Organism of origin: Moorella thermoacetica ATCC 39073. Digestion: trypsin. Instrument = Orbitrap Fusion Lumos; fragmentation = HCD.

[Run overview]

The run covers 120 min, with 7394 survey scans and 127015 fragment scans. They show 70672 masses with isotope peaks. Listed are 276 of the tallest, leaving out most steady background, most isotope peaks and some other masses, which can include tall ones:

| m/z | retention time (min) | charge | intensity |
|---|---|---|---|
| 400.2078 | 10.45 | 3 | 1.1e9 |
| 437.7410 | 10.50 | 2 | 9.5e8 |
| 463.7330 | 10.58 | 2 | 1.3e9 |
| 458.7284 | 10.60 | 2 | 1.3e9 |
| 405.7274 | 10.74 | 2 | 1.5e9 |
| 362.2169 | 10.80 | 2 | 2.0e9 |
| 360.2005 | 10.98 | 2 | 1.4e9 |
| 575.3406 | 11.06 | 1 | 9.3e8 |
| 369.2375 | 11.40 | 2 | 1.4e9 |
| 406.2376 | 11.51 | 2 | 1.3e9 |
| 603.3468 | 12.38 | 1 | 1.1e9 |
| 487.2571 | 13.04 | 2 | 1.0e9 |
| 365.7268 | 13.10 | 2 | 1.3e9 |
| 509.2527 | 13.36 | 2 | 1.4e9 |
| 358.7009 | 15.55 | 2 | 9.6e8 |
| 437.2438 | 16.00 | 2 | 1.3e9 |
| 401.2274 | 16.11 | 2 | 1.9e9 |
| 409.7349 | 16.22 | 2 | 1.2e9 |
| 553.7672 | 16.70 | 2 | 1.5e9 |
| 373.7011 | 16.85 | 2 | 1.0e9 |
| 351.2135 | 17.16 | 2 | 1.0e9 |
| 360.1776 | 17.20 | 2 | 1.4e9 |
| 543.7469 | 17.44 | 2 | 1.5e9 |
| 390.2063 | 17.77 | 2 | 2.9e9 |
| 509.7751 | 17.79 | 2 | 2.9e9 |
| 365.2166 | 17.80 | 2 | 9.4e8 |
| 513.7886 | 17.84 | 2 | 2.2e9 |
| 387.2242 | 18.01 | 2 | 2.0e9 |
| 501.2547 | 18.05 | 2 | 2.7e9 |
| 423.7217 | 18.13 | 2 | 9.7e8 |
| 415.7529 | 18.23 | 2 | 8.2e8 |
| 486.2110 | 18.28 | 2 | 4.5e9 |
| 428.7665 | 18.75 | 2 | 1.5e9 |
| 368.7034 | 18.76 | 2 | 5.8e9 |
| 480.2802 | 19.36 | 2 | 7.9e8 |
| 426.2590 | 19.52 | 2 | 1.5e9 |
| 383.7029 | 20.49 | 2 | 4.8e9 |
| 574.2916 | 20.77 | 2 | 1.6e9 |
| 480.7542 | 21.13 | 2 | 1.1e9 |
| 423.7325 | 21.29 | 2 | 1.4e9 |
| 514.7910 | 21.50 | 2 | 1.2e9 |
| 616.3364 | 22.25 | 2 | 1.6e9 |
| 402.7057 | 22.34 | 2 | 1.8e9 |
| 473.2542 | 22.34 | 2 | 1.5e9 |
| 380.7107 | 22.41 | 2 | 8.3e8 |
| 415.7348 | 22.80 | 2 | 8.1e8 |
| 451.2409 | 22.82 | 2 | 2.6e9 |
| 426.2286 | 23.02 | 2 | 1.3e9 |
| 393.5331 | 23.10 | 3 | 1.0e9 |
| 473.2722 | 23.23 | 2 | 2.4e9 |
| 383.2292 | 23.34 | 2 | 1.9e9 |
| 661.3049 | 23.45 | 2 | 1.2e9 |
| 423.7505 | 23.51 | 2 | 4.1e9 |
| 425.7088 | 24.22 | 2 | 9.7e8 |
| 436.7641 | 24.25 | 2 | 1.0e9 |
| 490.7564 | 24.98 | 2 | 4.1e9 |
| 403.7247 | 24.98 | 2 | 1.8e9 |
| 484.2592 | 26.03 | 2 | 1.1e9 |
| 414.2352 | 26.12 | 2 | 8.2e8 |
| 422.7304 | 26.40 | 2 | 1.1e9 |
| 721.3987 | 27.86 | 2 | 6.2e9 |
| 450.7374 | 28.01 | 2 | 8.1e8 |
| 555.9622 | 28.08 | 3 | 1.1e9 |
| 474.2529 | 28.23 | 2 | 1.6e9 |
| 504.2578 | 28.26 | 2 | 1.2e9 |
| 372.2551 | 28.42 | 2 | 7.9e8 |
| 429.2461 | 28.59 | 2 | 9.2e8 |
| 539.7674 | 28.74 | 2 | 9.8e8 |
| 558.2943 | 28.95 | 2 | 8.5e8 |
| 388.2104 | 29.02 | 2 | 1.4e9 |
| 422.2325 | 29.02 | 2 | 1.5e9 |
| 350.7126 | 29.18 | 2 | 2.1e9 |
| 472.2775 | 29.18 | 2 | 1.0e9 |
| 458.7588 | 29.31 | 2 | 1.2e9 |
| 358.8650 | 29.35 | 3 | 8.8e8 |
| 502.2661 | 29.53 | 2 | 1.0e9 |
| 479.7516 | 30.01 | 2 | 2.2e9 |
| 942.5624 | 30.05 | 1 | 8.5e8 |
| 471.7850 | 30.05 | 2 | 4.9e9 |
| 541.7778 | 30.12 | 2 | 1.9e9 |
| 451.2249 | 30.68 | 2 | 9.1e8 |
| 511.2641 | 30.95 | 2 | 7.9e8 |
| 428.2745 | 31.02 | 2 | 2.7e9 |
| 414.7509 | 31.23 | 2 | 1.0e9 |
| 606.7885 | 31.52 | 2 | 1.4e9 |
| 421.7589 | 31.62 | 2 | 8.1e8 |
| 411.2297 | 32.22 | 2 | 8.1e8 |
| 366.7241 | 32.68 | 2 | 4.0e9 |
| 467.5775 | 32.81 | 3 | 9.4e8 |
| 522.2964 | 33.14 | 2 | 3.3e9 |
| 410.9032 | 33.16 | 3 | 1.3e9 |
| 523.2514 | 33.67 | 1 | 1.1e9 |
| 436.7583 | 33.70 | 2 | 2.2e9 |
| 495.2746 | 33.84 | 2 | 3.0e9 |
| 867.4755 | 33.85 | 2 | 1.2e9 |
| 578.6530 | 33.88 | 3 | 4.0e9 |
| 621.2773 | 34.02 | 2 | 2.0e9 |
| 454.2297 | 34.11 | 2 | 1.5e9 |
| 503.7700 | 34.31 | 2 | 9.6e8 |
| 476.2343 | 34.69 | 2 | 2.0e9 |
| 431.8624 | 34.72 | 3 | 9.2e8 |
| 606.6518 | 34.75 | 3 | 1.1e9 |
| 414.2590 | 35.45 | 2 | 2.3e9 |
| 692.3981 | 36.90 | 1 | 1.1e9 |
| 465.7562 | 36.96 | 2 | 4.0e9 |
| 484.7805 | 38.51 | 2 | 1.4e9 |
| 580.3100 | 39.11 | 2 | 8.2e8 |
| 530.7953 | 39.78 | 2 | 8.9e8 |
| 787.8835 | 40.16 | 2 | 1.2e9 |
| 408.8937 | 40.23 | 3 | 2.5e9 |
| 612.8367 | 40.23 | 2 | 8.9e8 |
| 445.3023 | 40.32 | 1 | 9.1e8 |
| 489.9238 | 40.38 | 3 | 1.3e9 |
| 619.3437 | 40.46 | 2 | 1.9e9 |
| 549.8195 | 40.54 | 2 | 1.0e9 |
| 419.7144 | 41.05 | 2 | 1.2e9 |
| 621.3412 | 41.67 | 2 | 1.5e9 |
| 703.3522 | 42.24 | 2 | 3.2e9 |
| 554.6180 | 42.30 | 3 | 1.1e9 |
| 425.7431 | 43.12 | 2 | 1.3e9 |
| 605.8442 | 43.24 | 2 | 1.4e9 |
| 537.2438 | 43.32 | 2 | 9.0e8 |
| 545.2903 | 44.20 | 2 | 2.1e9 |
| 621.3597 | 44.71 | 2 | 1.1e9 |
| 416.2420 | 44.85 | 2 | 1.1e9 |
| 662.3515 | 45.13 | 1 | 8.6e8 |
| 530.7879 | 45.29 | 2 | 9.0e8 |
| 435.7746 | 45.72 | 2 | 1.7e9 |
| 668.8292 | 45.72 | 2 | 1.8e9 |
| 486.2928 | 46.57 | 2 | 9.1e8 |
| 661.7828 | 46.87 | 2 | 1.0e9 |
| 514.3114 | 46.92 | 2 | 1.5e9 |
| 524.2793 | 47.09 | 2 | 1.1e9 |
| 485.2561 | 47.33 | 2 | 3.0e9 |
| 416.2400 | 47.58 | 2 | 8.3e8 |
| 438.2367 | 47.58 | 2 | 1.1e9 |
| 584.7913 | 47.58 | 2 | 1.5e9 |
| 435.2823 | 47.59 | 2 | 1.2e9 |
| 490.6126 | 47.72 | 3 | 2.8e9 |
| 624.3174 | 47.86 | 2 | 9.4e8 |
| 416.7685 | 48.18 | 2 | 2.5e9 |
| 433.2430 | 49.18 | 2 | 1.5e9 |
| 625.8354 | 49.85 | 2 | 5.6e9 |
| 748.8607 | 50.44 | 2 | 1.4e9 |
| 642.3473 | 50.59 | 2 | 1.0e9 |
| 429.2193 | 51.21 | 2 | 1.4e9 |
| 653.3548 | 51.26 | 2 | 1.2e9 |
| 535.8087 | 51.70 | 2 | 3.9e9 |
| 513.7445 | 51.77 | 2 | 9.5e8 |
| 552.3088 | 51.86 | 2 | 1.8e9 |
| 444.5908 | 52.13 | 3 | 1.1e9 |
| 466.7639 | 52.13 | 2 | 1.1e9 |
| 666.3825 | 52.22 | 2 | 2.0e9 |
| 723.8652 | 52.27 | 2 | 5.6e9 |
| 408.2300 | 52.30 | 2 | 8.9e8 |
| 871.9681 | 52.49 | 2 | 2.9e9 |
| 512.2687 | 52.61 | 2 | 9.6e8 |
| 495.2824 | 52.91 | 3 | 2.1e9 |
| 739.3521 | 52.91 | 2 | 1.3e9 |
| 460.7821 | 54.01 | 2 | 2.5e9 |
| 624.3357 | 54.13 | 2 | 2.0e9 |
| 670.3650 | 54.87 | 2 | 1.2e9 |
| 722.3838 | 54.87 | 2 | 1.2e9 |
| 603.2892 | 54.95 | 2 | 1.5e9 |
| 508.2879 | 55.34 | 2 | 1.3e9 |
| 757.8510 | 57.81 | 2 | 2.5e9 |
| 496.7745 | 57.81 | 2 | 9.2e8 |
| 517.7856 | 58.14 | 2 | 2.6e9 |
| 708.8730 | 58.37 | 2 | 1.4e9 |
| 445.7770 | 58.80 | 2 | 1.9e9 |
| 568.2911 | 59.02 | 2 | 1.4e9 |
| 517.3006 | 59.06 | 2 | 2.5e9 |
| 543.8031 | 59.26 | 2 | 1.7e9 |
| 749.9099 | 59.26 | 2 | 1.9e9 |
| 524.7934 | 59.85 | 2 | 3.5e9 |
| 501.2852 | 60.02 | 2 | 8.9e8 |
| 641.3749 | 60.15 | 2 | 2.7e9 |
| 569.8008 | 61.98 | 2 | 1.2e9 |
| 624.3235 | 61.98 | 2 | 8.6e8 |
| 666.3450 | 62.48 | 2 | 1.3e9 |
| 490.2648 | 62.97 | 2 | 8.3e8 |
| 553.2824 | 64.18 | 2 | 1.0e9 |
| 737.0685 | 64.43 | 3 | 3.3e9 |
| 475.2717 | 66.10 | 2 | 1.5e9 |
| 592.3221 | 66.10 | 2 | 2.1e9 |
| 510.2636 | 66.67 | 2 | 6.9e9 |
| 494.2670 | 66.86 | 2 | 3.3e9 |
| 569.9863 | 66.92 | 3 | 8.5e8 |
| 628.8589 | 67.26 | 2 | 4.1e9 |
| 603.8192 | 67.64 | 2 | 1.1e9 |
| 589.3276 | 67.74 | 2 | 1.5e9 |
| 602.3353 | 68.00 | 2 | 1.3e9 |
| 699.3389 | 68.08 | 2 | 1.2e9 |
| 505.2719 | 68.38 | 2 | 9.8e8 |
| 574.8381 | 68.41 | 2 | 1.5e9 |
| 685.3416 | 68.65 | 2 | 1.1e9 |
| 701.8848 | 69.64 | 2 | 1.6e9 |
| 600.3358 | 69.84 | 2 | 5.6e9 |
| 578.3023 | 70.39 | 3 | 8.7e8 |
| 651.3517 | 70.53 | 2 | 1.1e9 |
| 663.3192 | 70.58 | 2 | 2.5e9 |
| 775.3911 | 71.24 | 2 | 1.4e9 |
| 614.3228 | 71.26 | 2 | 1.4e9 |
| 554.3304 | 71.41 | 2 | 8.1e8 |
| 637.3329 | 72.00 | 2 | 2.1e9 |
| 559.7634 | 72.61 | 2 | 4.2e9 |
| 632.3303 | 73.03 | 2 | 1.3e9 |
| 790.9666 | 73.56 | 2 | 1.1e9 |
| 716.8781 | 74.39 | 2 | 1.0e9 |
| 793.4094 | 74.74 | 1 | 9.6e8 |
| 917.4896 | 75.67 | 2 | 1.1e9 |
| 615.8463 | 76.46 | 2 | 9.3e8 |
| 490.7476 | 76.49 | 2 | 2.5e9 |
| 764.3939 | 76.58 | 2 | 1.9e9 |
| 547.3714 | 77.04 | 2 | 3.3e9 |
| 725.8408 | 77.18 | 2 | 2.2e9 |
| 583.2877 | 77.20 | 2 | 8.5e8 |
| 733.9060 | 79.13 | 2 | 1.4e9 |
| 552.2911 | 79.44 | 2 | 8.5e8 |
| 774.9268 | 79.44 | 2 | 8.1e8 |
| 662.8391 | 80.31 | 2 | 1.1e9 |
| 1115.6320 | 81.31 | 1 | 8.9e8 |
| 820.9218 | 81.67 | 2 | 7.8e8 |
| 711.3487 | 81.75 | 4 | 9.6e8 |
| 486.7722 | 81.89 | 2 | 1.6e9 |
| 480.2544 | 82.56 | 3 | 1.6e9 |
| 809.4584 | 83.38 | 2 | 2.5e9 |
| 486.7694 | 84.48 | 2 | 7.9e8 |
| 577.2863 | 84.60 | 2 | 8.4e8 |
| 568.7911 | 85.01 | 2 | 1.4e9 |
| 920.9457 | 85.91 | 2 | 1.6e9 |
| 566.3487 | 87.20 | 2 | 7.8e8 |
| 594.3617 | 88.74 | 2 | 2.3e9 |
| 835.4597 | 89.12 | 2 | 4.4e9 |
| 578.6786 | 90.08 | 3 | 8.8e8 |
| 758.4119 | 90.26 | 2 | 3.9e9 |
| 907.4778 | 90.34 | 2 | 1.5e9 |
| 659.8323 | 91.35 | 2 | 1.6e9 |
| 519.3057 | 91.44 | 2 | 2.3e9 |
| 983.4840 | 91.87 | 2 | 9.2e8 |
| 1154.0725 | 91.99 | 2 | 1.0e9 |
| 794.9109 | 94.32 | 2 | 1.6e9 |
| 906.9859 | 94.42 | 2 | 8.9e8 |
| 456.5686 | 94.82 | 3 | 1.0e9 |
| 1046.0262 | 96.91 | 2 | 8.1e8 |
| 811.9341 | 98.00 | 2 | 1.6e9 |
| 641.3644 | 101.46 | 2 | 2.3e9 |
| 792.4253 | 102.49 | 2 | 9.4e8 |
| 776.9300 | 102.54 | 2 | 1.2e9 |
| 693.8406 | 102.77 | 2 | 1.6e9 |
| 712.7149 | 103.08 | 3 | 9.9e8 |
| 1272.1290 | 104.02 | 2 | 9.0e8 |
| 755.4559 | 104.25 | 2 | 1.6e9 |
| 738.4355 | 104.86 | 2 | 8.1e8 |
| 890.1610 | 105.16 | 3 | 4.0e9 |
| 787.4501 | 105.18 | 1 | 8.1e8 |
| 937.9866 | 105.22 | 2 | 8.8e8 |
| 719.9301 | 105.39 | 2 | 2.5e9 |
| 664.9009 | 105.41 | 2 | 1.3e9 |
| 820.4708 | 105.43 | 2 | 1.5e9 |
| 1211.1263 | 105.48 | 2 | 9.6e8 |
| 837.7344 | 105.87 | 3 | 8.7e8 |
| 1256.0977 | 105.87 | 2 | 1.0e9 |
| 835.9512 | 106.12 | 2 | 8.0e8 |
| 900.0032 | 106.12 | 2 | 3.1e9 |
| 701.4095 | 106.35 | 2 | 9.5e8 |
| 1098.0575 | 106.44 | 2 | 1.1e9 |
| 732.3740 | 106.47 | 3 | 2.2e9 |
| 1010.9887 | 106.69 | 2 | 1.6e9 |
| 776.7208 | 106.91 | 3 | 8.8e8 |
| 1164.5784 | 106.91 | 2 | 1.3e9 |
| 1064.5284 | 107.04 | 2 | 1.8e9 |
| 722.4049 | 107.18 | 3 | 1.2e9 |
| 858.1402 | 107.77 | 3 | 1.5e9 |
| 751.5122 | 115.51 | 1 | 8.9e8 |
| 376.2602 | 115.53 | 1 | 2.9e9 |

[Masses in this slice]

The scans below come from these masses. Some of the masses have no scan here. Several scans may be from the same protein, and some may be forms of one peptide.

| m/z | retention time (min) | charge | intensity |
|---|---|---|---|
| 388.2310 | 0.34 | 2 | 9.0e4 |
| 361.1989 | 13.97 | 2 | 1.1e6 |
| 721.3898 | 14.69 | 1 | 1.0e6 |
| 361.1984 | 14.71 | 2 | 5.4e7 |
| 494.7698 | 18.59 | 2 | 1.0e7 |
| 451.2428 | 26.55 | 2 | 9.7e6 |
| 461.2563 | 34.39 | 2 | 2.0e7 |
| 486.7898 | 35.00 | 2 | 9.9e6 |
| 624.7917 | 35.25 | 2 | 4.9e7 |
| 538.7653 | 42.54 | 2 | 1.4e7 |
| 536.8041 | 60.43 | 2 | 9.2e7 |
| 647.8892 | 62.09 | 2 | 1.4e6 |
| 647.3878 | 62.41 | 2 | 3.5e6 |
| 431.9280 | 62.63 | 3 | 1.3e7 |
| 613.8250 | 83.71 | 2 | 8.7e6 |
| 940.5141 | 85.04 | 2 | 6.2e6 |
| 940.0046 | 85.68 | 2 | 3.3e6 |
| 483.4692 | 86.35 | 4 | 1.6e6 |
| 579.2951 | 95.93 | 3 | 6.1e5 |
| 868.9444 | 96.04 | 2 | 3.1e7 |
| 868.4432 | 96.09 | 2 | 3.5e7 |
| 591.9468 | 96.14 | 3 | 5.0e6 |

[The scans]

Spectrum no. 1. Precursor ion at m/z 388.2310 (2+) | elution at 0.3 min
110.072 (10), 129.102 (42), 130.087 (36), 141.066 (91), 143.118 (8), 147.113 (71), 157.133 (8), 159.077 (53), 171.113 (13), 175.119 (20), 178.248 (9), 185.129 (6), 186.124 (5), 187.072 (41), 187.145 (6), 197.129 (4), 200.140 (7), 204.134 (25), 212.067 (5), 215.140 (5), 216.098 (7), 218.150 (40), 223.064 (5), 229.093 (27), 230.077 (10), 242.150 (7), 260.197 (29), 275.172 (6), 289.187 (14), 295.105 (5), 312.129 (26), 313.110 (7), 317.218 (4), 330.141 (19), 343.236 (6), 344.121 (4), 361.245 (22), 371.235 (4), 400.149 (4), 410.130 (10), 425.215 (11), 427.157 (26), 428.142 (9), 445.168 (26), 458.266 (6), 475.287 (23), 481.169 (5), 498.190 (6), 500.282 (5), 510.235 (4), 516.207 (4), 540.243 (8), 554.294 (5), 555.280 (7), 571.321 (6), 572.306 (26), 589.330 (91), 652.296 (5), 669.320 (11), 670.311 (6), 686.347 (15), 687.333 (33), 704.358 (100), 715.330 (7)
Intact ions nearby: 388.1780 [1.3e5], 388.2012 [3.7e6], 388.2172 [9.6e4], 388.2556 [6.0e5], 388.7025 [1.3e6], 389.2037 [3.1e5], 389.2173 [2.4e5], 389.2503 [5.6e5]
Best candidate: no reliable match
Several fragments fit a peptide of similar m/z: ADNNTIK (2+, m/z 388.20): 147.113 y1; 187.072 b2; 260.197 y2; 361.245 y3; 475.287 y4; 516.207 b5; 589.330 y5; 704.358 y6

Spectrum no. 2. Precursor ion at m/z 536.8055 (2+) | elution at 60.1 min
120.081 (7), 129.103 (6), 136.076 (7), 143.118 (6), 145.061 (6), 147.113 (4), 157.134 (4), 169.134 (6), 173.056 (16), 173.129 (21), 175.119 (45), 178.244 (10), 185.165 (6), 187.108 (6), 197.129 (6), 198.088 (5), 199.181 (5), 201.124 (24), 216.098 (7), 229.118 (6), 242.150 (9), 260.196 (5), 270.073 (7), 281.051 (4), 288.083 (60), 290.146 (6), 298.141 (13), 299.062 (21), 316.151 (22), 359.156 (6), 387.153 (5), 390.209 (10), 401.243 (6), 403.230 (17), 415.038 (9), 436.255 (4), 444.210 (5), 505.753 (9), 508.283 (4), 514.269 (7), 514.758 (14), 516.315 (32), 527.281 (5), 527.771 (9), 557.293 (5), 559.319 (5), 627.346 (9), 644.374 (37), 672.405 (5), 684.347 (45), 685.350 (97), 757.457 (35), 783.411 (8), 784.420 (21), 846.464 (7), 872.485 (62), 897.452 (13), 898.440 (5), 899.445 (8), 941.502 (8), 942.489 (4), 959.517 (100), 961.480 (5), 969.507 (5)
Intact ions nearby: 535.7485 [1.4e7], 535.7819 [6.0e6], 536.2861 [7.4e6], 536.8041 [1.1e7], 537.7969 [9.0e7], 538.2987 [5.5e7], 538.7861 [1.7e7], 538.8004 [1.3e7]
Best candidate: ISDLQILDR
Estimated confidence: 99%
Protein: Transposase (putative) YhgA-like domain-containing protein (Moth_0181, Q2RM23)
Assigned peaks: 959.517 y8; 872.485 y7; 175.119 y1; 644.374 y5; 757.457 y6; 516.315 y4; 201.124 b2; 316.151 b3; 173.129 a2; 403.230 y3; 298.141 b3-H2O; 627.346 y5-NH3; 242.150 int LQ; 941.502 y8-H2O; 290.146 y2; 229.118 int DL; 444.210 int SDLQ; 557.293 b5; 942.489 y8-NH3
Likely interfering peptide: DGDVFFNTR (2+, m/z 535.75): 173.056 b2; 288.083 b3; 387.153 b4; 390.209 y3; 684.347 y5; 783.411 y6; 898.440 y7

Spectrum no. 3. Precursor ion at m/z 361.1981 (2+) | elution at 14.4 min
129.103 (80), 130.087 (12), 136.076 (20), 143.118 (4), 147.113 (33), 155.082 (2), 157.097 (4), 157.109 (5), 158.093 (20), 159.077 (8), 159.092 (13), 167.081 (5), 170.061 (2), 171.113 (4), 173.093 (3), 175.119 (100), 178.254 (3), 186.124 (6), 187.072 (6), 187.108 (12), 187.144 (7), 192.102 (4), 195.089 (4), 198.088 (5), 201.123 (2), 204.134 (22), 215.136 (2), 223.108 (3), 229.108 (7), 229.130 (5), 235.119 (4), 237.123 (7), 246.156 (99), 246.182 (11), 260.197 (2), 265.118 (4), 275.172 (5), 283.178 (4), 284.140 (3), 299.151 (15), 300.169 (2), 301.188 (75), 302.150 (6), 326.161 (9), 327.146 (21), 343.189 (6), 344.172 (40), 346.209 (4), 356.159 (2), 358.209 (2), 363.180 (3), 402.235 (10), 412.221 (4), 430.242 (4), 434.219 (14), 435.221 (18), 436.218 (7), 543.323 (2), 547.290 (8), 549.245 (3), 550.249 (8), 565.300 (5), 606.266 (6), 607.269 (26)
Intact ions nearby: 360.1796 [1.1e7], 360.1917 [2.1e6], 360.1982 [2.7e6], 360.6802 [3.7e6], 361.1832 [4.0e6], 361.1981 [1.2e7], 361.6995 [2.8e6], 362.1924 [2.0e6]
Best candidate: GVYTPGK
Estimated confidence: 85%
Protein: L-lactate permease (Moth_2303, Q2RG49)
Assigned peaks: 129.103 a2; 301.188 y3; 147.113 y1; 204.134 y2; 136.076 immonium Y; 187.108 y2-NH3; 130.087 y1-NH3; 402.235 y4; 547.290 y5-H2O; 302.150 b3-H2O; 186.124 y2-H2O; 565.300 y5; 157.097 b2; 283.178 y3-H2O
Likely interfering peptide: LGDAGMR (2+, m/z 360.18): 171.113 b2; 175.119 y1; 363.180 y3; 434.219 y4; 549.245 y5; 606.266 y6

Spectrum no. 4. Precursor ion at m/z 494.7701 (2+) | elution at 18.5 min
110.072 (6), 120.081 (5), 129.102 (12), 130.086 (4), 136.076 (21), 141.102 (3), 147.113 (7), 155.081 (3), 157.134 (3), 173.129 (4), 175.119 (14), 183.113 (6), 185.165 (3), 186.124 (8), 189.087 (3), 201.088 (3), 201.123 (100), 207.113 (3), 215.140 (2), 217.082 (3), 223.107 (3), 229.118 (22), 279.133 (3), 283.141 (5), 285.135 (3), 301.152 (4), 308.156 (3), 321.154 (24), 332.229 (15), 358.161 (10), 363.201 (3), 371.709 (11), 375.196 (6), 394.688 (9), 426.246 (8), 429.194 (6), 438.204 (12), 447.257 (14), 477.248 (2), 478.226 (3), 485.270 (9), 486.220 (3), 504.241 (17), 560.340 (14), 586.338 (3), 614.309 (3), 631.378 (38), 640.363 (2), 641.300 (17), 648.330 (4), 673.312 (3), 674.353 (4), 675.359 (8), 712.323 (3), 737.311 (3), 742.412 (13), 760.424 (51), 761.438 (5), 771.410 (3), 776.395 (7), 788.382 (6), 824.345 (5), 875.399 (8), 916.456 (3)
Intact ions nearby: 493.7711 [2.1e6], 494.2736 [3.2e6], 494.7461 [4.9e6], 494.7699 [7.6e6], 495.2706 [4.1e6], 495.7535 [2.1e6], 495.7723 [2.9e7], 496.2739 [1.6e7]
Best candidate: no confident match

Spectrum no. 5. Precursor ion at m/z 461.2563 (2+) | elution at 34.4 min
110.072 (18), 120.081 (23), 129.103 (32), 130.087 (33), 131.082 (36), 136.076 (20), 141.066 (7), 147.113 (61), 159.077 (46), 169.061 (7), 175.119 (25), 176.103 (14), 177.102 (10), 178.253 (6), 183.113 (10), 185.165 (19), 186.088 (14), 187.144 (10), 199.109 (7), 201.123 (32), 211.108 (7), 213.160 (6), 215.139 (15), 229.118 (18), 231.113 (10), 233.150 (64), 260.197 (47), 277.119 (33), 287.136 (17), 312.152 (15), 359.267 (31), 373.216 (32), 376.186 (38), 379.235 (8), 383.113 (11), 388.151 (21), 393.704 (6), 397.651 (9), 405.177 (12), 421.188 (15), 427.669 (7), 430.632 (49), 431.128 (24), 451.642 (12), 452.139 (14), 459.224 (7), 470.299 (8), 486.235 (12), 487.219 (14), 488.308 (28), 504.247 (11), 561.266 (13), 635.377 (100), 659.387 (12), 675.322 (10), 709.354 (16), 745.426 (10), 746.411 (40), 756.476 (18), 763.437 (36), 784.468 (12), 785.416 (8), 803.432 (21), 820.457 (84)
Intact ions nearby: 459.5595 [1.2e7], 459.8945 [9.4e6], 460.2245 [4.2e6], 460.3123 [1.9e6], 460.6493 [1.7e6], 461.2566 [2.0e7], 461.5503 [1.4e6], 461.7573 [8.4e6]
Best candidate: TGQFEVIK
Estimated confidence: 99%
Protein: L-lactate permease (Moth_2303, Q2RG49)
Assigned peaks: 635.377 y5; 820.457 y7; 147.113 y1; 260.197 y2; 159.077 b2; 746.411 y6-NH3; 376.186 int FEV; 763.437 y6; 131.082 a2; 130.087 y1-NH3; 277.119 int FE; 373.216 y6-H2O(2+); 201.123 int EV-CO; 129.103 y1-H2O; 359.267 y3; 488.308 y4; 120.081 immonium F; 803.432 y7-NH3; 185.165 int VI-CO; 229.118 int EV; 287.136 b3; 186.088 int GQ; 405.177 int QFE; 504.247 int QFEV; 745.426 y6-H2O; 470.299 y4-H2O; 211.108 int EV-H2O; 141.066 b2-H2O; 213.160 int VI

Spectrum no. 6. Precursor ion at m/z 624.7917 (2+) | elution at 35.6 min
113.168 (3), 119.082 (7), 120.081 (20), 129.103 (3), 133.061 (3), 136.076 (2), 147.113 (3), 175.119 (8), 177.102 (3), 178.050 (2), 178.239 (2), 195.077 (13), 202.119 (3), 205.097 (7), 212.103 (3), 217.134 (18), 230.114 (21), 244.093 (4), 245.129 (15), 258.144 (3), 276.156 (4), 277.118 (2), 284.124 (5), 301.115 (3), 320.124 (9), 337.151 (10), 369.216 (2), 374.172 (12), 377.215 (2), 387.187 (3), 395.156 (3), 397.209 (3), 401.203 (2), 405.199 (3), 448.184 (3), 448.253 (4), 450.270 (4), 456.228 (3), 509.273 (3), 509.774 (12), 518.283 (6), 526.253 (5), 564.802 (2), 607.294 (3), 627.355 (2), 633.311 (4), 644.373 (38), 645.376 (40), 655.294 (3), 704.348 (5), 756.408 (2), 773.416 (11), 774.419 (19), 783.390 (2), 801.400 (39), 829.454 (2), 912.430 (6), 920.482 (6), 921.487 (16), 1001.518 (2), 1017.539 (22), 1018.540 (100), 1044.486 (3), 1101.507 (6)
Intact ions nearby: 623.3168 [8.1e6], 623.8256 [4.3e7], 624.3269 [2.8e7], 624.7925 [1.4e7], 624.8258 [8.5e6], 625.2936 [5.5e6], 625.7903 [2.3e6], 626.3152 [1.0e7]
Best candidate: FGDQPADLEEK
Estimated confidence: 99%
Protein: Transposase (putative) YhgA-like domain-containing protein (Moth_0181, Q2RM23)
Assigned peaks: 801.400 y7; 120.081 immonium F; 320.124 b3; 205.097 b2; 1101.507 y10; 912.430 y8-NH3; 518.283 y4; 284.124 int PAD; 526.253 int PADLE; 704.348 y6; 633.311 y5; 276.156 y2; 147.113 y1; 448.184 b4; 177.102 a2; 655.294 int PADLEE; 387.187 y3-H2O; 129.103 y1-H2O; 397.209 int PADL; 1044.486 y9; 405.199 y3; 258.144 y2-H2O; 456.228 y8-H2O(2+); 301.115 int GDQ; 783.390 y7-H2O; 401.203 y7(2+)
Likely interfering peptide: TQPFEPVATTR (2+, m/z 623.83): 175.119 y1; 230.114 b2; 377.215 y3; 448.253 y4; 644.373 y6; 773.416 y7; 920.482 y8; 1017.539 y9

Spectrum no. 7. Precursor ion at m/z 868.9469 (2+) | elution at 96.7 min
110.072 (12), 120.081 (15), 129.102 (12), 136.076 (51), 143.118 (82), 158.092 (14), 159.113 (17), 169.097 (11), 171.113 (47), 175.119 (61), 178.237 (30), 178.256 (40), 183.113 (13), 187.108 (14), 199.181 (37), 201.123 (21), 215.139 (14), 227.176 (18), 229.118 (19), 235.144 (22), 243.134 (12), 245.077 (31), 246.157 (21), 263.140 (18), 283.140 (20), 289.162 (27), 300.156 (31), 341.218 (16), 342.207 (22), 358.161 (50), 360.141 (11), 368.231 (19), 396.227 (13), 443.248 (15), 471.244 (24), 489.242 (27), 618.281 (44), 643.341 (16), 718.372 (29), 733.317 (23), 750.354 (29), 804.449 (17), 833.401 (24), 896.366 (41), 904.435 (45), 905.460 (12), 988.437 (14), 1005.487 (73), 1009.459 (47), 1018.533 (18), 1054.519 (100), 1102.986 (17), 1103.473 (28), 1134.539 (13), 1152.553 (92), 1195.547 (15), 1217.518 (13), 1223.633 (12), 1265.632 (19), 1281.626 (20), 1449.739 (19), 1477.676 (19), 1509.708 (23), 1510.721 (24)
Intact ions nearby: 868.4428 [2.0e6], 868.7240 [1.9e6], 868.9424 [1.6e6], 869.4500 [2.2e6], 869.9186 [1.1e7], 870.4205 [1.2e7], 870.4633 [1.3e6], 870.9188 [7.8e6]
Best candidate: ILDELFTADTIEEAR with an M+1 precursor
Estimated confidence: 99%
Protein: Transposase (putative) YhgA-like domain-containing protein (Moth_0181, Q2RM23)
Assigned peaks: 1152.553 y10; 1005.487 y9; 175.119 y1; 358.161 int LDE; 904.435 y8; 199.181 a2; 718.372 y6; 833.401 y7; 471.244 b4; 1510.721 y13+i; 1509.708 y13; 342.207 b3; 246.157 y2; 1265.632 y11; 227.176 b2; 120.081 immonium F; 443.248 a4; 158.092 y1-NH3; 1134.539 y10-H2O

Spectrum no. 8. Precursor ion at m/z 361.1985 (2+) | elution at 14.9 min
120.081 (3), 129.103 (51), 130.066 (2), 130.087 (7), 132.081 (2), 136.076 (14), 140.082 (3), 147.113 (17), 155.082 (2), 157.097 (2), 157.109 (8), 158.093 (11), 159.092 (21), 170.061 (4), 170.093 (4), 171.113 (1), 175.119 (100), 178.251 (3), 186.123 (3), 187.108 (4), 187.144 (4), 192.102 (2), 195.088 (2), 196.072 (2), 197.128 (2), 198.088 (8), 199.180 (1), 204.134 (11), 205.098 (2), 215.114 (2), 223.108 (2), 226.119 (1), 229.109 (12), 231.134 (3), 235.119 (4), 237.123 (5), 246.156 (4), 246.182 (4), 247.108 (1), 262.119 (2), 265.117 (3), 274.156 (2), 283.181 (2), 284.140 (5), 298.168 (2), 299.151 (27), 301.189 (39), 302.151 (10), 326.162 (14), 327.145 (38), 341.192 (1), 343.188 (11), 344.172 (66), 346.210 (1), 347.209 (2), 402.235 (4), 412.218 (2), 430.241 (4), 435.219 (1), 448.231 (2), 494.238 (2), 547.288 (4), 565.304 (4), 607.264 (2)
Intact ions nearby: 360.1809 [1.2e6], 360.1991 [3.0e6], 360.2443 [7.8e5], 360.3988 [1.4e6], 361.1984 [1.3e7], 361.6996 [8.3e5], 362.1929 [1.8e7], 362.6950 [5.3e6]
Same precursor as scan 3 and at about the same time. Shared peaks include scan 3's b2, y1, y2, y3, y4 and y5.
Best candidate: GVYTPGK
Estimated confidence: 85%
Protein: L-lactate permease (Moth_2303, Q2RG49)
Assigned peaks: 129.103 a2; 301.189 y3; 147.113 y1; 136.076 immonium Y; 204.134 y2; 302.151 b3-H2O; 130.087 y1-NH3; 402.235 y4; 547.288 y5-H2O; 187.108 y2-NH3; 565.304 y5; 186.123 y2-H2O; 157.097 b2

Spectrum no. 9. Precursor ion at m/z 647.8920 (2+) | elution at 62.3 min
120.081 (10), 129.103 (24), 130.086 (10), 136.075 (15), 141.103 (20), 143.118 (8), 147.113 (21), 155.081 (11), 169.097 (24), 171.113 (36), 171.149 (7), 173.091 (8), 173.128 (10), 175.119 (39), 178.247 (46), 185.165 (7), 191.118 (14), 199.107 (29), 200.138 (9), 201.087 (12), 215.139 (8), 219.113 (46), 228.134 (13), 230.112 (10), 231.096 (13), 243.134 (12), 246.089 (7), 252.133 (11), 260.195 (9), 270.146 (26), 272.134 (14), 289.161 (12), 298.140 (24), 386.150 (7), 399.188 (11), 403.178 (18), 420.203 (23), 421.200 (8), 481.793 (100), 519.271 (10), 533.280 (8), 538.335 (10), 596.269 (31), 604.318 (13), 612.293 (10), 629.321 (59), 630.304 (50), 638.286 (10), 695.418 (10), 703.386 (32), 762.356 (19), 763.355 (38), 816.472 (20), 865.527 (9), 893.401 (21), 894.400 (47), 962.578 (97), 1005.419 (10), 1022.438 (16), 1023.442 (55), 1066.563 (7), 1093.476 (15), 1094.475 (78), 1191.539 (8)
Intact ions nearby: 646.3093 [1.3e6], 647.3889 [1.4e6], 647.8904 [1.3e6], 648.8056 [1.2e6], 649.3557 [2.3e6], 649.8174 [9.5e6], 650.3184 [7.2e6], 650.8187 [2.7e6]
Best candidate: FAIPGLHQAVIK with an M+1 precursor
Estimated confidence: 99%
Protein: L-lactate permease (Moth_2303, Q2RG49)
Assigned peaks: 481.793 y9(2+); 962.578 y9; 219.113 b2; 129.103 y1-H2O; 147.113 y1; 191.118 a2; 604.318 int PGLHQA; 120.081 immonium F; 695.418 y6; 538.335 y10(2+); 130.086 y1-NH3; 260.195 y2; 865.527 y8; 533.280 int PGLHQ

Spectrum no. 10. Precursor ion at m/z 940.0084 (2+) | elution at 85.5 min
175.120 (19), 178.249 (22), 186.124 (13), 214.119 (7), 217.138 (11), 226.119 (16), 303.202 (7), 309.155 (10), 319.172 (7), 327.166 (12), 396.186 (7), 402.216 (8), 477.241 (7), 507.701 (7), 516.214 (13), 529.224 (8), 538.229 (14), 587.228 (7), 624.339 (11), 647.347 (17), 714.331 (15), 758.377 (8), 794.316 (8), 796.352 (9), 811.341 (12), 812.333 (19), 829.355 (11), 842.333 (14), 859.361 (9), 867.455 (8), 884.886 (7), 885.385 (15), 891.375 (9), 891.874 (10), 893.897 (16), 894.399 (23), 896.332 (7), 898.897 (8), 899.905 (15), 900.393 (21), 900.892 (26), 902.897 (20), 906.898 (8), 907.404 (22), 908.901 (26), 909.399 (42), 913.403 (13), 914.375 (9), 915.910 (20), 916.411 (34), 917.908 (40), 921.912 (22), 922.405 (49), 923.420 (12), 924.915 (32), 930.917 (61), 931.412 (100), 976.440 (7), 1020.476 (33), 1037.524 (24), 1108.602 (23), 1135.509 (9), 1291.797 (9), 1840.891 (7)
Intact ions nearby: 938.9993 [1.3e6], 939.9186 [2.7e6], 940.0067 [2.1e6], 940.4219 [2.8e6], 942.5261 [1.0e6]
Best candidate: MISPQTIAVATAATGYVGK
Estimated confidence: 60%
Protein: L-lactate permease (Moth_2303, Q2RG49), if the peptide is right
Assigned peaks: 1108.602 y12; 186.124 y2-H2O; 217.138 a2; 624.339 y6; 867.455 y9; 303.202 y3

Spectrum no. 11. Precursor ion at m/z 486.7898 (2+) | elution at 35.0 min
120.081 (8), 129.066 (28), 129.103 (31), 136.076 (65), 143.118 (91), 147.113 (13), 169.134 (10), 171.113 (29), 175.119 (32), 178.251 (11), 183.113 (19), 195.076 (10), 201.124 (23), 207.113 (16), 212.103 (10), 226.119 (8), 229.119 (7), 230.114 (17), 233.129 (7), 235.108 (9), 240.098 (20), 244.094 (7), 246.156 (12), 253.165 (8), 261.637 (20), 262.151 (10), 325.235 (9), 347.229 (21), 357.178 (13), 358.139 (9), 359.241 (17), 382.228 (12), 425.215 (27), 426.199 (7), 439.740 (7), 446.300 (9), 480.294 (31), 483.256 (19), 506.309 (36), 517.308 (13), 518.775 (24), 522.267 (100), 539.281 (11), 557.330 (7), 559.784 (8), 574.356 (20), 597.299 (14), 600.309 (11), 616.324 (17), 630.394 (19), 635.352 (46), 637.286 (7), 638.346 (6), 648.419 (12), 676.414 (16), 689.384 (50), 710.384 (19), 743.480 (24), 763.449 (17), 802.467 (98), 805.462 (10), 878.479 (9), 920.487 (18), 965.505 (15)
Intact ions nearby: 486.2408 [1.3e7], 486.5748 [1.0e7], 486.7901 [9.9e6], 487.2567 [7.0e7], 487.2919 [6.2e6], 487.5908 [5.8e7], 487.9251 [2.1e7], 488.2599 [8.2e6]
Best candidate: AVLDQVTVK
Estimated confidence: 99%
Protein: L-lactate permease (Moth_2303, Q2RG49)
Assigned peaks: 802.467 y7; 143.118 a2; 689.384 y6; 129.103 y1-H2O; 171.113 b2; 347.229 y3; 574.356 y5; 147.113 y1; 357.178 int LDQ; 446.300 y4; 557.330 y5-NH3

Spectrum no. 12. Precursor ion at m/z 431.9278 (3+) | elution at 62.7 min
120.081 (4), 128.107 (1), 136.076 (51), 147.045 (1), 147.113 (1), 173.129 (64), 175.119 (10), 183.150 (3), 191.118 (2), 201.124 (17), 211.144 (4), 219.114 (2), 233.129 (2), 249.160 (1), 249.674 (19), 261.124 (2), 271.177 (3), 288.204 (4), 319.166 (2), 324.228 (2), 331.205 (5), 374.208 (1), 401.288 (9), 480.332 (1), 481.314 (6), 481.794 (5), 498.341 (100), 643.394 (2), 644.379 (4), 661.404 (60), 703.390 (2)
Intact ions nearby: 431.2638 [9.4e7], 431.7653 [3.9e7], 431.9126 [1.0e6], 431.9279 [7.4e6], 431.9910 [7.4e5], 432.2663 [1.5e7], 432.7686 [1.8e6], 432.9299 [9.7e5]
Best candidate: FAIPGLHQAVIK
Estimated confidence: 70%
Protein: L-lactate permease (Moth_2303, Q2RG49), if the peptide is right
Assigned peaks: 481.794 y9(2+); 120.081 immonium F; 191.118 a2; 219.114 b2; 147.113 y1

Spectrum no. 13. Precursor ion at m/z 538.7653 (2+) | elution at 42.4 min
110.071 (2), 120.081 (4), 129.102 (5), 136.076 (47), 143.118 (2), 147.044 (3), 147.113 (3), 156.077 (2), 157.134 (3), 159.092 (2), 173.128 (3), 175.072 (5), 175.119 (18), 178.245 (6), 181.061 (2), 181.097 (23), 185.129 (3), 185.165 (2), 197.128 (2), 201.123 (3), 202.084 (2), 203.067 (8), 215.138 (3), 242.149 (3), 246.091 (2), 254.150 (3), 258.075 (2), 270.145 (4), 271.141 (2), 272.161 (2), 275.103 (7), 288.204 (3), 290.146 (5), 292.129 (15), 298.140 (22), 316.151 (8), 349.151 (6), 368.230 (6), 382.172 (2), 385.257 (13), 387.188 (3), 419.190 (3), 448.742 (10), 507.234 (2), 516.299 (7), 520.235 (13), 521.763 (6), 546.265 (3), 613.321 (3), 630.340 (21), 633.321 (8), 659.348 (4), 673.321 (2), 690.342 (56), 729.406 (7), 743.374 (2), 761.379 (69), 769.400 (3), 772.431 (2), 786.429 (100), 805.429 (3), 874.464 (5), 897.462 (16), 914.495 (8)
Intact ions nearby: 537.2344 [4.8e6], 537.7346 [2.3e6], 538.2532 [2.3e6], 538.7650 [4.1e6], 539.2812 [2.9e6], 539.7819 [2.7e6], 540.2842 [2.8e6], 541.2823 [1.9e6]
Best candidate: DSIAGLTEDR
Estimated confidence: 99%
Protein: L-lactate permease (Moth_2303, Q2RG49)
Assigned peaks: 761.379 y7; 690.342 y6; 298.140 b3-H2O; 175.119 y1; 520.235 y4; 633.321 y5; 203.067 b2; 316.151 b3; 290.146 y2; 175.072 a2; 874.464 y8; 387.188 b4; 419.190 y3; 242.149 int IAG; 254.150 int SIA-H2O; 673.321 y6-NH3; 743.374 y7-H2O; 272.161 int SIA
Likely interfering peptide: YQGVNMPIR (2+, m/z 539.28): 288.204 y2; 292.129 b2; 349.151 b3; 385.257 y3; 516.299 y4; 630.340 y5; 729.406 y6; 786.429 y7; 914.495 y8

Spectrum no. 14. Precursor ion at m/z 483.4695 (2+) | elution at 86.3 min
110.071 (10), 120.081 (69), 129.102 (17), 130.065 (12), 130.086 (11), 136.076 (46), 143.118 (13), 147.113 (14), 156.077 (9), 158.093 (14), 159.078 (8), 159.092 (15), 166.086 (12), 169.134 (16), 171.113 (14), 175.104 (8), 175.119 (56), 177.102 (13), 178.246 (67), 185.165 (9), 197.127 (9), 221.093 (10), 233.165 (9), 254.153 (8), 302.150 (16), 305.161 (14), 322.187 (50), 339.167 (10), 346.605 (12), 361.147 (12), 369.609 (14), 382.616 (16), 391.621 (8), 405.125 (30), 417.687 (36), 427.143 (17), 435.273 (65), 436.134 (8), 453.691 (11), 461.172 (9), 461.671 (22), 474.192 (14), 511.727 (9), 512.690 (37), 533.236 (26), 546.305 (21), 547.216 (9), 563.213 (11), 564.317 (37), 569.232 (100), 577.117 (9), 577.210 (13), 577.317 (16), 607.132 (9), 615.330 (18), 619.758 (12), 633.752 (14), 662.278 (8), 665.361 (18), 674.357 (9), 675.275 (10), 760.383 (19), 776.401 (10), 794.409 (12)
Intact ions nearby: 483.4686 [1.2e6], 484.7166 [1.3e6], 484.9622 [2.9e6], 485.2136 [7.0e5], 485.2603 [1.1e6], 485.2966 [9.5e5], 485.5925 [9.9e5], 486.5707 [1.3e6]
Best candidate: not identified

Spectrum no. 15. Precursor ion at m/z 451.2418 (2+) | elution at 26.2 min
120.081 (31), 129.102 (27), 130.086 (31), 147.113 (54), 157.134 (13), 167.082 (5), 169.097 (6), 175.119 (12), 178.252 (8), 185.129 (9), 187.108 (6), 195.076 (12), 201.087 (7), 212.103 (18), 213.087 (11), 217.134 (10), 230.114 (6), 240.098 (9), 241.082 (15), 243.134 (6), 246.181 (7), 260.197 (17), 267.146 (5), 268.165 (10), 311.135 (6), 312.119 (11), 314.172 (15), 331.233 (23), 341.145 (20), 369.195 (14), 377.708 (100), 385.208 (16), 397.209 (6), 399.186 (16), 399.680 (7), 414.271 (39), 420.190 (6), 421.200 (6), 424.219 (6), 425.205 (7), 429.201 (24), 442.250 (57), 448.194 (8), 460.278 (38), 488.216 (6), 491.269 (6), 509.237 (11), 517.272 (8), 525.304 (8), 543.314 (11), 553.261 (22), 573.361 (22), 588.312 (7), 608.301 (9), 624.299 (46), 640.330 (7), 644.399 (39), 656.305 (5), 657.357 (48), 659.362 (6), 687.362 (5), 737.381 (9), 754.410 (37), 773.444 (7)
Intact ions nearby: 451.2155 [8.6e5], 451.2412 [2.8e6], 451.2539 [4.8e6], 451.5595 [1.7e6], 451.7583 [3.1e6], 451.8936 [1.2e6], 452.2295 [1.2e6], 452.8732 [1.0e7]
Best candidate: FPNEPAVK
Estimated confidence: 99%
Protein: L-lactate permease (Moth_2303, Q2RG49)
Assigned peaks: 377.708 y7(2+); 147.113 y1; 657.357 y6; 414.271 y4; 754.410 y7; 120.081 immonium F; 130.086 y1-NH3; 129.102 y1-H2O; 341.145 int PNE; 369.195 y7-NH3(2+); 509.237 int PNEPA; 543.314 y5; 217.134 a2; 268.165 int PAV; 608.301 int PNEPAV; 737.381 y7-NH3; 525.304 y5-H2O; 640.330 y6-NH3; 246.181 y2; 397.209 int EPAV; 488.216 b4; 656.305 b6
Likely interfering peptide: QEALEAIK (2+, m/z 451.25): 260.197 y2; 331.233 y3; 460.278 y4; 573.361 y5; 644.399 y6; 773.444 y7

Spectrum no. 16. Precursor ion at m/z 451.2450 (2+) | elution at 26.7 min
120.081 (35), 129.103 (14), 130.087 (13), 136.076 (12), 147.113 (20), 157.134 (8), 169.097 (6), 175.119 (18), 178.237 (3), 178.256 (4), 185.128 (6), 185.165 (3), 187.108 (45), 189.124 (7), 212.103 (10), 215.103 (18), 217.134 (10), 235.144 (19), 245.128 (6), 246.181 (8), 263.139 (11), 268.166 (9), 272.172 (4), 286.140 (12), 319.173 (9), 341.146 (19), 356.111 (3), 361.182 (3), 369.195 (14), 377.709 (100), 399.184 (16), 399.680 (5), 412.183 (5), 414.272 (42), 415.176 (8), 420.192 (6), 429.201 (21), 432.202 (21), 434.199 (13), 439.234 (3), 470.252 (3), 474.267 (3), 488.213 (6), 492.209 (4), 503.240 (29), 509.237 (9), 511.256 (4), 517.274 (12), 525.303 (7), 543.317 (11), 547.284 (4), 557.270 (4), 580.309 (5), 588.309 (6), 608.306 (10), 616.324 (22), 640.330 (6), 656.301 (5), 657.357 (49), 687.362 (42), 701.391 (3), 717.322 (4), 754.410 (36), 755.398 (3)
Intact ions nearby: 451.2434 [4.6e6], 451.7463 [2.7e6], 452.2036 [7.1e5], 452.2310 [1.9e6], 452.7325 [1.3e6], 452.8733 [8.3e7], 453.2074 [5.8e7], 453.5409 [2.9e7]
The same precursor as scan 15 and at about the same time. Shared peaks include scan 15's b6, y1, y2, y4, y5, y6, y7 and y7(2+).
Best candidate: FPNEPAVK
Estimated confidence: 99%
Protein: L-lactate permease (Moth_2303, Q2RG49)
Assigned peaks: 377.709 y7(2+); 657.357 y6; 414.272 y4; 754.410 y7; 120.081 immonium F; 147.113 y1; 341.146 int PNE; 369.195 y7-NH3(2+); 129.103 y1-H2O; 130.087 y1-NH3; 543.317 y5; 608.306 int PNEPAV; 217.134 a2; 212.103 int PN; 268.166 int PAV; 509.237 int PNEPA; 246.181 y2; 525.303 y5-H2O; 245.128 b2; 169.097 int PA; 640.330 y6-NH3; 488.213 b4; 656.301 b6; 412.183 int NEPA

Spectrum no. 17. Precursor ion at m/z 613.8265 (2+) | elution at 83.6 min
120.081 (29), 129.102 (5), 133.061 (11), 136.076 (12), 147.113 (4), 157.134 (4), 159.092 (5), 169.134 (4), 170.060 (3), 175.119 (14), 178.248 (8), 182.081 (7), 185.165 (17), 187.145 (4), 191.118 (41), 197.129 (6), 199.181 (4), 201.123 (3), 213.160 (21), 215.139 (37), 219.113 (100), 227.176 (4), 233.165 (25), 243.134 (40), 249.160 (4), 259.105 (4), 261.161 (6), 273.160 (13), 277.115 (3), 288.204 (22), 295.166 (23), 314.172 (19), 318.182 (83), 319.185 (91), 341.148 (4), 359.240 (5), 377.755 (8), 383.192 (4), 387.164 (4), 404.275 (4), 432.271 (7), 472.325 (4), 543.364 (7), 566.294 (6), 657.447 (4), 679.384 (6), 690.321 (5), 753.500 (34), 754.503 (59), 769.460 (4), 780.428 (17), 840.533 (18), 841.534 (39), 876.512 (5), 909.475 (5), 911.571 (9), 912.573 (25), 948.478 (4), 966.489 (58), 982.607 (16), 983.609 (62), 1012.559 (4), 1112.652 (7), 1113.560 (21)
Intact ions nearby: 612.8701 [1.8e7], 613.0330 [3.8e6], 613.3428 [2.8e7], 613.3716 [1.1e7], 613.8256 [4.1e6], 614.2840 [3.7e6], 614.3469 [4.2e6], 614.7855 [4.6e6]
Best candidate: IFGETLYDLR
Estimated confidence: 99%
Protein: L-lactate permease (Moth_2303, Q2RG49)
Assigned peaks: 318.182 b3; 966.489 y8; 120.081 immonium F; 233.165 a2; 288.204 y2; 1113.560 y9; 780.428 y6; 175.119 y1; 136.076 immonium Y; 261.161 b2; 566.294 y4; 679.384 y5; 909.475 y7; 948.478 y8-H2O
Likely interfering peptide: LEAASPLAILAR (2+, m/z 612.87): 243.134 b2; 314.172 b3; 359.240 y3; 472.325 y4; 543.364 y5; 753.500 y7; 840.533 y8; 911.571 y9; 982.607 y10

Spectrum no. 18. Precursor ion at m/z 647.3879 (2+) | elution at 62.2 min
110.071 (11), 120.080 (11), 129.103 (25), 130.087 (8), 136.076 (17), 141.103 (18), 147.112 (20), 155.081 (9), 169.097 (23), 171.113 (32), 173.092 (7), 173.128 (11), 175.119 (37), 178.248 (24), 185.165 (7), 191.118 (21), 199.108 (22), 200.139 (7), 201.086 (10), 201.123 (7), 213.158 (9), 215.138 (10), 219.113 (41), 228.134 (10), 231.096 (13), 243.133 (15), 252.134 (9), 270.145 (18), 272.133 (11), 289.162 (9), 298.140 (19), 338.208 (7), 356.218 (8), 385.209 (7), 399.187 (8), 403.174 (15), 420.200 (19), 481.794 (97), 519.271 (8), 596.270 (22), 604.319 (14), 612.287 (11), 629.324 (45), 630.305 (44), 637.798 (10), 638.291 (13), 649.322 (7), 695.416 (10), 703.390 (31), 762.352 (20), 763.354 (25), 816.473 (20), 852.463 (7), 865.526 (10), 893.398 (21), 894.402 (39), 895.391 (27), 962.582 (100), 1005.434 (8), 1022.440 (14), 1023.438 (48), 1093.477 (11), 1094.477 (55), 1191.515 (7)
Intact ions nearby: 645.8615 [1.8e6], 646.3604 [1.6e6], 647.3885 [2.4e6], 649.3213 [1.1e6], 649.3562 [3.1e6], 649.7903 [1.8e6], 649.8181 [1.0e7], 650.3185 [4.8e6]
Best candidate: FAIPGLHQAVIK
Estimated confidence: 90%
Protein: L-lactate permease (Moth_2303, Q2RG49)
Assigned peaks: 962.582 y9; 481.794 y9(2+); 219.113 b2; 129.103 y1-H2O; 191.118 a2; 147.112 y1; 604.319 int PGLHQA; 110.071 immonium H; 120.080 immonium F; 695.416 y6; 865.526 y8; 130.087 y1-NH3

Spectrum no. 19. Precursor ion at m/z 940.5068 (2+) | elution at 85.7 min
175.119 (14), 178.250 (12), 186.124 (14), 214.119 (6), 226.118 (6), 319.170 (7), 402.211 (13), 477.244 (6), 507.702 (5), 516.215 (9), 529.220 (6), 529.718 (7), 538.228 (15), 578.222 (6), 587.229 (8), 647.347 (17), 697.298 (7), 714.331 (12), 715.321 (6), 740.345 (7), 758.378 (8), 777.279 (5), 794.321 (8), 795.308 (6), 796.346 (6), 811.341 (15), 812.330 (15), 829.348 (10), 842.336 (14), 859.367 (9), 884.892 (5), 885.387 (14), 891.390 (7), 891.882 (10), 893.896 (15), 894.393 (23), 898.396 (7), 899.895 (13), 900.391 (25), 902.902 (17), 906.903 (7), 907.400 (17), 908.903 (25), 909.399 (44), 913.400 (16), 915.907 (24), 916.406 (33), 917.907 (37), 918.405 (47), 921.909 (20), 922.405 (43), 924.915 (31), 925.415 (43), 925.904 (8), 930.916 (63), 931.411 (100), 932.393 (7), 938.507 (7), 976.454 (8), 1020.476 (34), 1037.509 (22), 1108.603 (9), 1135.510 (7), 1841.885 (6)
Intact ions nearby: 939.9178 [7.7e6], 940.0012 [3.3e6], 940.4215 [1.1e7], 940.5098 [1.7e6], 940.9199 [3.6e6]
Best candidate: MISPQTIAVATAATGYVGK with an M+1 precursor
Estimated confidence: 55%
Protein: L-lactate permease (Moth_2303, Q2RG49), if the peptide is right
Assigned peaks: 186.124 y2-H2O; 1108.603 y12; 938.507 y10

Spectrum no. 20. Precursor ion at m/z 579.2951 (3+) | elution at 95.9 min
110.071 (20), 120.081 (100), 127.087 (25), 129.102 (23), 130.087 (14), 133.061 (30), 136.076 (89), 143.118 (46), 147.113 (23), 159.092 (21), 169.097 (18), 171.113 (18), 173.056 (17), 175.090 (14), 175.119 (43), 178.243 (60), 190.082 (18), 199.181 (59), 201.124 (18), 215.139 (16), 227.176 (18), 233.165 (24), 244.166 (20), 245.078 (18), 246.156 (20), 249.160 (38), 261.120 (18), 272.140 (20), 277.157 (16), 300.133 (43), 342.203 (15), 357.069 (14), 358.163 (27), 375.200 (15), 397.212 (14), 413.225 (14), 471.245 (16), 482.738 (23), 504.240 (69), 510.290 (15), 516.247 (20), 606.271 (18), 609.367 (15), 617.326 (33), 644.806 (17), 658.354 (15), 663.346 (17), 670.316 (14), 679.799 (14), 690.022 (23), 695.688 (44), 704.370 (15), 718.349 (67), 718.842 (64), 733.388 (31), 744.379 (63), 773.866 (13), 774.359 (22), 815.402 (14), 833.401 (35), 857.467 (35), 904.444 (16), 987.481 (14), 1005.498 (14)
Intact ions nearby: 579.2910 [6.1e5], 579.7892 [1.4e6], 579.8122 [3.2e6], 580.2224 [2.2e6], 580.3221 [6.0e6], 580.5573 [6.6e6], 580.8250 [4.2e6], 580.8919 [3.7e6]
Best candidate: ILDELFTADTIEEAR
Estimated confidence: 99%
Protein: Transposase (putative) YhgA-like domain-containing protein (Moth_0181, Q2RM23)
Assigned peaks: 120.081 immonium F; 504.240 y4; 199.181 a2; 175.119 y1; 833.401 y7; 617.326 y5; 358.163 int LDE; 246.156 y2; 227.176 b2; 904.444 y8; 471.245 b4; 342.203 b3; 375.200 y3; 987.481 y9-H2O

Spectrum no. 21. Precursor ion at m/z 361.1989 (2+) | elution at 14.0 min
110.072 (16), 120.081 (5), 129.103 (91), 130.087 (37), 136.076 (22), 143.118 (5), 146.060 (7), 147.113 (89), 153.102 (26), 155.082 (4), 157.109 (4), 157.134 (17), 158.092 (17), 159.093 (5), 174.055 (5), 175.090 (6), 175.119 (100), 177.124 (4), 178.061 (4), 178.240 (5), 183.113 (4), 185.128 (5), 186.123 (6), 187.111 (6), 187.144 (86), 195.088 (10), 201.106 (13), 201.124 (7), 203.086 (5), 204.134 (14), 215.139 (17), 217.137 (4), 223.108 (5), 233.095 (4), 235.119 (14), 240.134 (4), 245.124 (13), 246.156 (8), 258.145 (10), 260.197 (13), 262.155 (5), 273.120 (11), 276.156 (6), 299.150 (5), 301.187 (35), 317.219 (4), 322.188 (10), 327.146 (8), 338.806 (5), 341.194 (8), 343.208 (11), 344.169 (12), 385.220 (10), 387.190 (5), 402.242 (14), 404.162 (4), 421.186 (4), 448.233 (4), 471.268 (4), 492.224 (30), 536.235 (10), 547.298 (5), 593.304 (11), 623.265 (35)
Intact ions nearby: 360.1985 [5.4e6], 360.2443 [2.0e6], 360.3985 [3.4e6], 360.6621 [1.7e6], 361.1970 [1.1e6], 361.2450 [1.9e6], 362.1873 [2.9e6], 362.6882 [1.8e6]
Same precursor as scan 8. Shared peaks include that scan's y1, y2, y3 and y4.
Best candidate: GVYTPGK
Estimated confidence: 65%
Protein: L-lactate permease (Moth_2303, Q2RG49), if the peptide is right
Assigned peaks: 129.103 a2; 147.113 y1; 130.087 y1-NH3; 301.187 y3; 136.076 immonium Y; 204.134 y2; 402.242 y4; 187.111 y2-NH3; 186.123 y2-H2O; 547.298 y5-H2O

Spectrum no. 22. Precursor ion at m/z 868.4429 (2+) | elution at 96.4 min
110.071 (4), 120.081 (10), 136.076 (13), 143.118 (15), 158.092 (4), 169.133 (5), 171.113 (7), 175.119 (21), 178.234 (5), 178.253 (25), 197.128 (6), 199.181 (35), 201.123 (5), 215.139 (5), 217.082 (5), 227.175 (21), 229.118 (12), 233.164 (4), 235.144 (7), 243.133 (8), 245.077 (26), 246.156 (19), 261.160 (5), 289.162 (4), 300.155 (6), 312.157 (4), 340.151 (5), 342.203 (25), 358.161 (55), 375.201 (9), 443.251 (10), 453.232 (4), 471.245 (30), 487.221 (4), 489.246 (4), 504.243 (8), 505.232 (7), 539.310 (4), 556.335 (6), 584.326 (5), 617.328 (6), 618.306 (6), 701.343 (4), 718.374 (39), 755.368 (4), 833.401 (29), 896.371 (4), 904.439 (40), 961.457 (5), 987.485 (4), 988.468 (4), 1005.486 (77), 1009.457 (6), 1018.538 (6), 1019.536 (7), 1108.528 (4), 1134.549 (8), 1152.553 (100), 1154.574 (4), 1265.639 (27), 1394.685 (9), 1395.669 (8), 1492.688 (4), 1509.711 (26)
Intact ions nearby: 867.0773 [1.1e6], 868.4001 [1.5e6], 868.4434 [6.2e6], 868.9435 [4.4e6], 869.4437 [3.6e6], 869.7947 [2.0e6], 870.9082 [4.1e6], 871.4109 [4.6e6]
The same neutral mass as scan 20, in a different charge state. Shared peaks include scan 20's b4, y1, y2, y3, y4, y5, y7 and y8.
Best candidate: ILDELFTADTIEEAR
Estimated confidence: 99%
Protein: Transposase (putative) YhgA-like domain-containing protein (Moth_0181, Q2RM23)
Assigned peaks: 1152.553 y10; 1005.486 y9; 358.161 int LDE; 904.439 y8; 718.374 y6; 199.181 a2; 471.245 b4; 833.401 y7; 1265.639 y11; 1509.711 y13; 245.077 int DE; 342.203 b3; 175.119 y1; 227.175 b2; 246.156 y2; 229.118 int LD; 120.081 immonium F; 443.251 a4; 375.201 y3; 1394.685 y12; 243.133 int EL; 504.243 y4; 1134.549 y10-H2O; 505.232 int DELF; 617.328 y5; 197.128 int TI-H2O; 556.335 a5; 261.160 int LF; 340.151 int LDE-H2O; 201.123 int LD-CO; 215.139 int TI; 217.082 int DT; 584.326 b5; 987.485 y9-H2O; 233.164 int LF-CO; 487.221 y4-NH3; 1492.688 y13-NH3; 701.343 y6-NH3; 453.232 b4-H2O; 988.468 y9-NH3; 158.092 y1-NH3

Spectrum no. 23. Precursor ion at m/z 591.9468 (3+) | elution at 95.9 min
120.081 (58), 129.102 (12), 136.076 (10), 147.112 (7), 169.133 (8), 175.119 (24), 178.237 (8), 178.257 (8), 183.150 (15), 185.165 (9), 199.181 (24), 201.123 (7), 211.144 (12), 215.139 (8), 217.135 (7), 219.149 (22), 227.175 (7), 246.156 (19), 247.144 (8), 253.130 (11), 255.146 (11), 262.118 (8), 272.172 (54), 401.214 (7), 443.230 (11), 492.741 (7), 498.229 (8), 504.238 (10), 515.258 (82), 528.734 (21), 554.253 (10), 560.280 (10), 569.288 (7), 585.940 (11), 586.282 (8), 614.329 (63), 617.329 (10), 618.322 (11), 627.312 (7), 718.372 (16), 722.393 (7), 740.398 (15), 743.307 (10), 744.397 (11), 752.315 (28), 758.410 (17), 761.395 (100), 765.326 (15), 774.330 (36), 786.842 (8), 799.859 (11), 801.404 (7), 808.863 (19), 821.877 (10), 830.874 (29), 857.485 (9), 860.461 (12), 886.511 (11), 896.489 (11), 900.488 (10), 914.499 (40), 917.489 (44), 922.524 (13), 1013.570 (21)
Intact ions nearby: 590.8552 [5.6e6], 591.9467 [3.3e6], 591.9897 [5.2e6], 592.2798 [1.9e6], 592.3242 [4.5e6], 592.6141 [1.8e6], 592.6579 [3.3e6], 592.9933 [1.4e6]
Against scan 22, this peptide measures about 37.95 Da heavier. Recurring here: that scan's b2, y1, y2, y4, y5 and y6.
Best candidate: ILDELFTADTIEEAR with a calcium ion in place of two protons (+37.947 Da) (unlocalised)
Estimated confidence: 90%
Protein: Transposase (putative) YhgA-like domain-containing protein (Moth_0181, Q2RM23)
Assigned peaks: 120.081 immonium F; 774.330 y13(2+); 830.874 y14(2+); 175.119 y1; 199.181 a2; 246.156 y2; 718.372 y6; 765.326 y13-H2O(2+); 585.940 precursor-H2O(3+); 821.877 y14-H2O(2+); 617.329 y5; 504.238 y4; 554.253 y14(3+); 227.175 b2

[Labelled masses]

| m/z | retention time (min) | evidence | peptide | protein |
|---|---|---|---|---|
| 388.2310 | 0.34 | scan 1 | not assigned | - |
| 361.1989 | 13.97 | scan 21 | GVYTPGK (uncertain) | L-lactate permease (Q2RG49), if the peptide is right |
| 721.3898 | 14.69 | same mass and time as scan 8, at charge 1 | GVYTPGK | L-lactate permease (Q2RG49) |
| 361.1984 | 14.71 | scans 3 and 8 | GVYTPGK | L-lactate permease (Q2RG49) |
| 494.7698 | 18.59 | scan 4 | not assigned | - |
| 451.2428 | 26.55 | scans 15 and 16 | FPNEPAVK | L-lactate permease (Q2RG49) |
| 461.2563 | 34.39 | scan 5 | TGQFEVIK | L-lactate permease (Q2RG49) |
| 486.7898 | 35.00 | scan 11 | AVLDQVTVK | L-lactate permease (Q2RG49) |
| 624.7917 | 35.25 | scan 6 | FGDQPADLEEK | Transposase (putative) YhgA-like domain-containing protein (Q2RM23) |
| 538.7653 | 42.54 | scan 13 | DSIAGLTEDR | L-lactate permease (Q2RG49) |
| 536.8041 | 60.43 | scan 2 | ISDLQILDR | Transposase (putative) YhgA-like domain-containing protein (Q2RM23) |
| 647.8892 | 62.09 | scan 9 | FAIPGLHQAVIK with an M+1 precursor | L-lactate permease (Q2RG49) |
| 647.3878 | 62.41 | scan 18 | FAIPGLHQAVIK | L-lactate permease (Q2RG49) |
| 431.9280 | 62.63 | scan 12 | FAIPGLHQAVIK (uncertain) | L-lactate permease (Q2RG49), if the peptide is right |
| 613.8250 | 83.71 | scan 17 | IFGETLYDLR | L-lactate permease (Q2RG49) |
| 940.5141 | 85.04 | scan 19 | MISPQTIAVATAATGYVGK with an M+1 precursor (uncertain) | L-lactate permease (Q2RG49), if the peptide is right |
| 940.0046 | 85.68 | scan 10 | MISPQTIAVATAATGYVGK (uncertain) | L-lactate permease (Q2RG49), if the peptide is right |
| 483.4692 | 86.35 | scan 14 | not assigned | - |
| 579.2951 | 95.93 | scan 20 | ILDELFTADTIEEAR | Transposase (putative) YhgA-like domain-containing protein (Q2RM23) |
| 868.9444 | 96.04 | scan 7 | ILDELFTADTIEEAR with an M+1 precursor | Transposase (putative) YhgA-like domain-containing protein (Q2RM23) |
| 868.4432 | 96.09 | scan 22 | ILDELFTADTIEEAR | Transposase (putative) YhgA-like domain-containing protein (Q2RM23) |
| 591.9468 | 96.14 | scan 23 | ILDELFTADTIEEAR and a calcium ion in place of two protons (+37.947 Da), position not fixed by the fragments | Transposase (putative) YhgA-like domain-containing protein (Q2RM23) |

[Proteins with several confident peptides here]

- Scans 2, 6, 7, 20, 22 and 23: 3 peptides of Transposase (putative) YhgA-like domain-containing protein (Moth_0181, Q2RM23). These scans cover residues 276-286 and 290-313 of its 325 residues.
- Scans 3, 5, 8, 9, 11, 13, 15, 16, 17 and 18: 7 peptides of L-lactate permease (Moth_2303, Q2RG49). These scans cover residues 96-113, 276-283, 318-338, 382-391 and 586-592 of its 592 residues. Scans 10, 12, 19 and 21 may belong here too.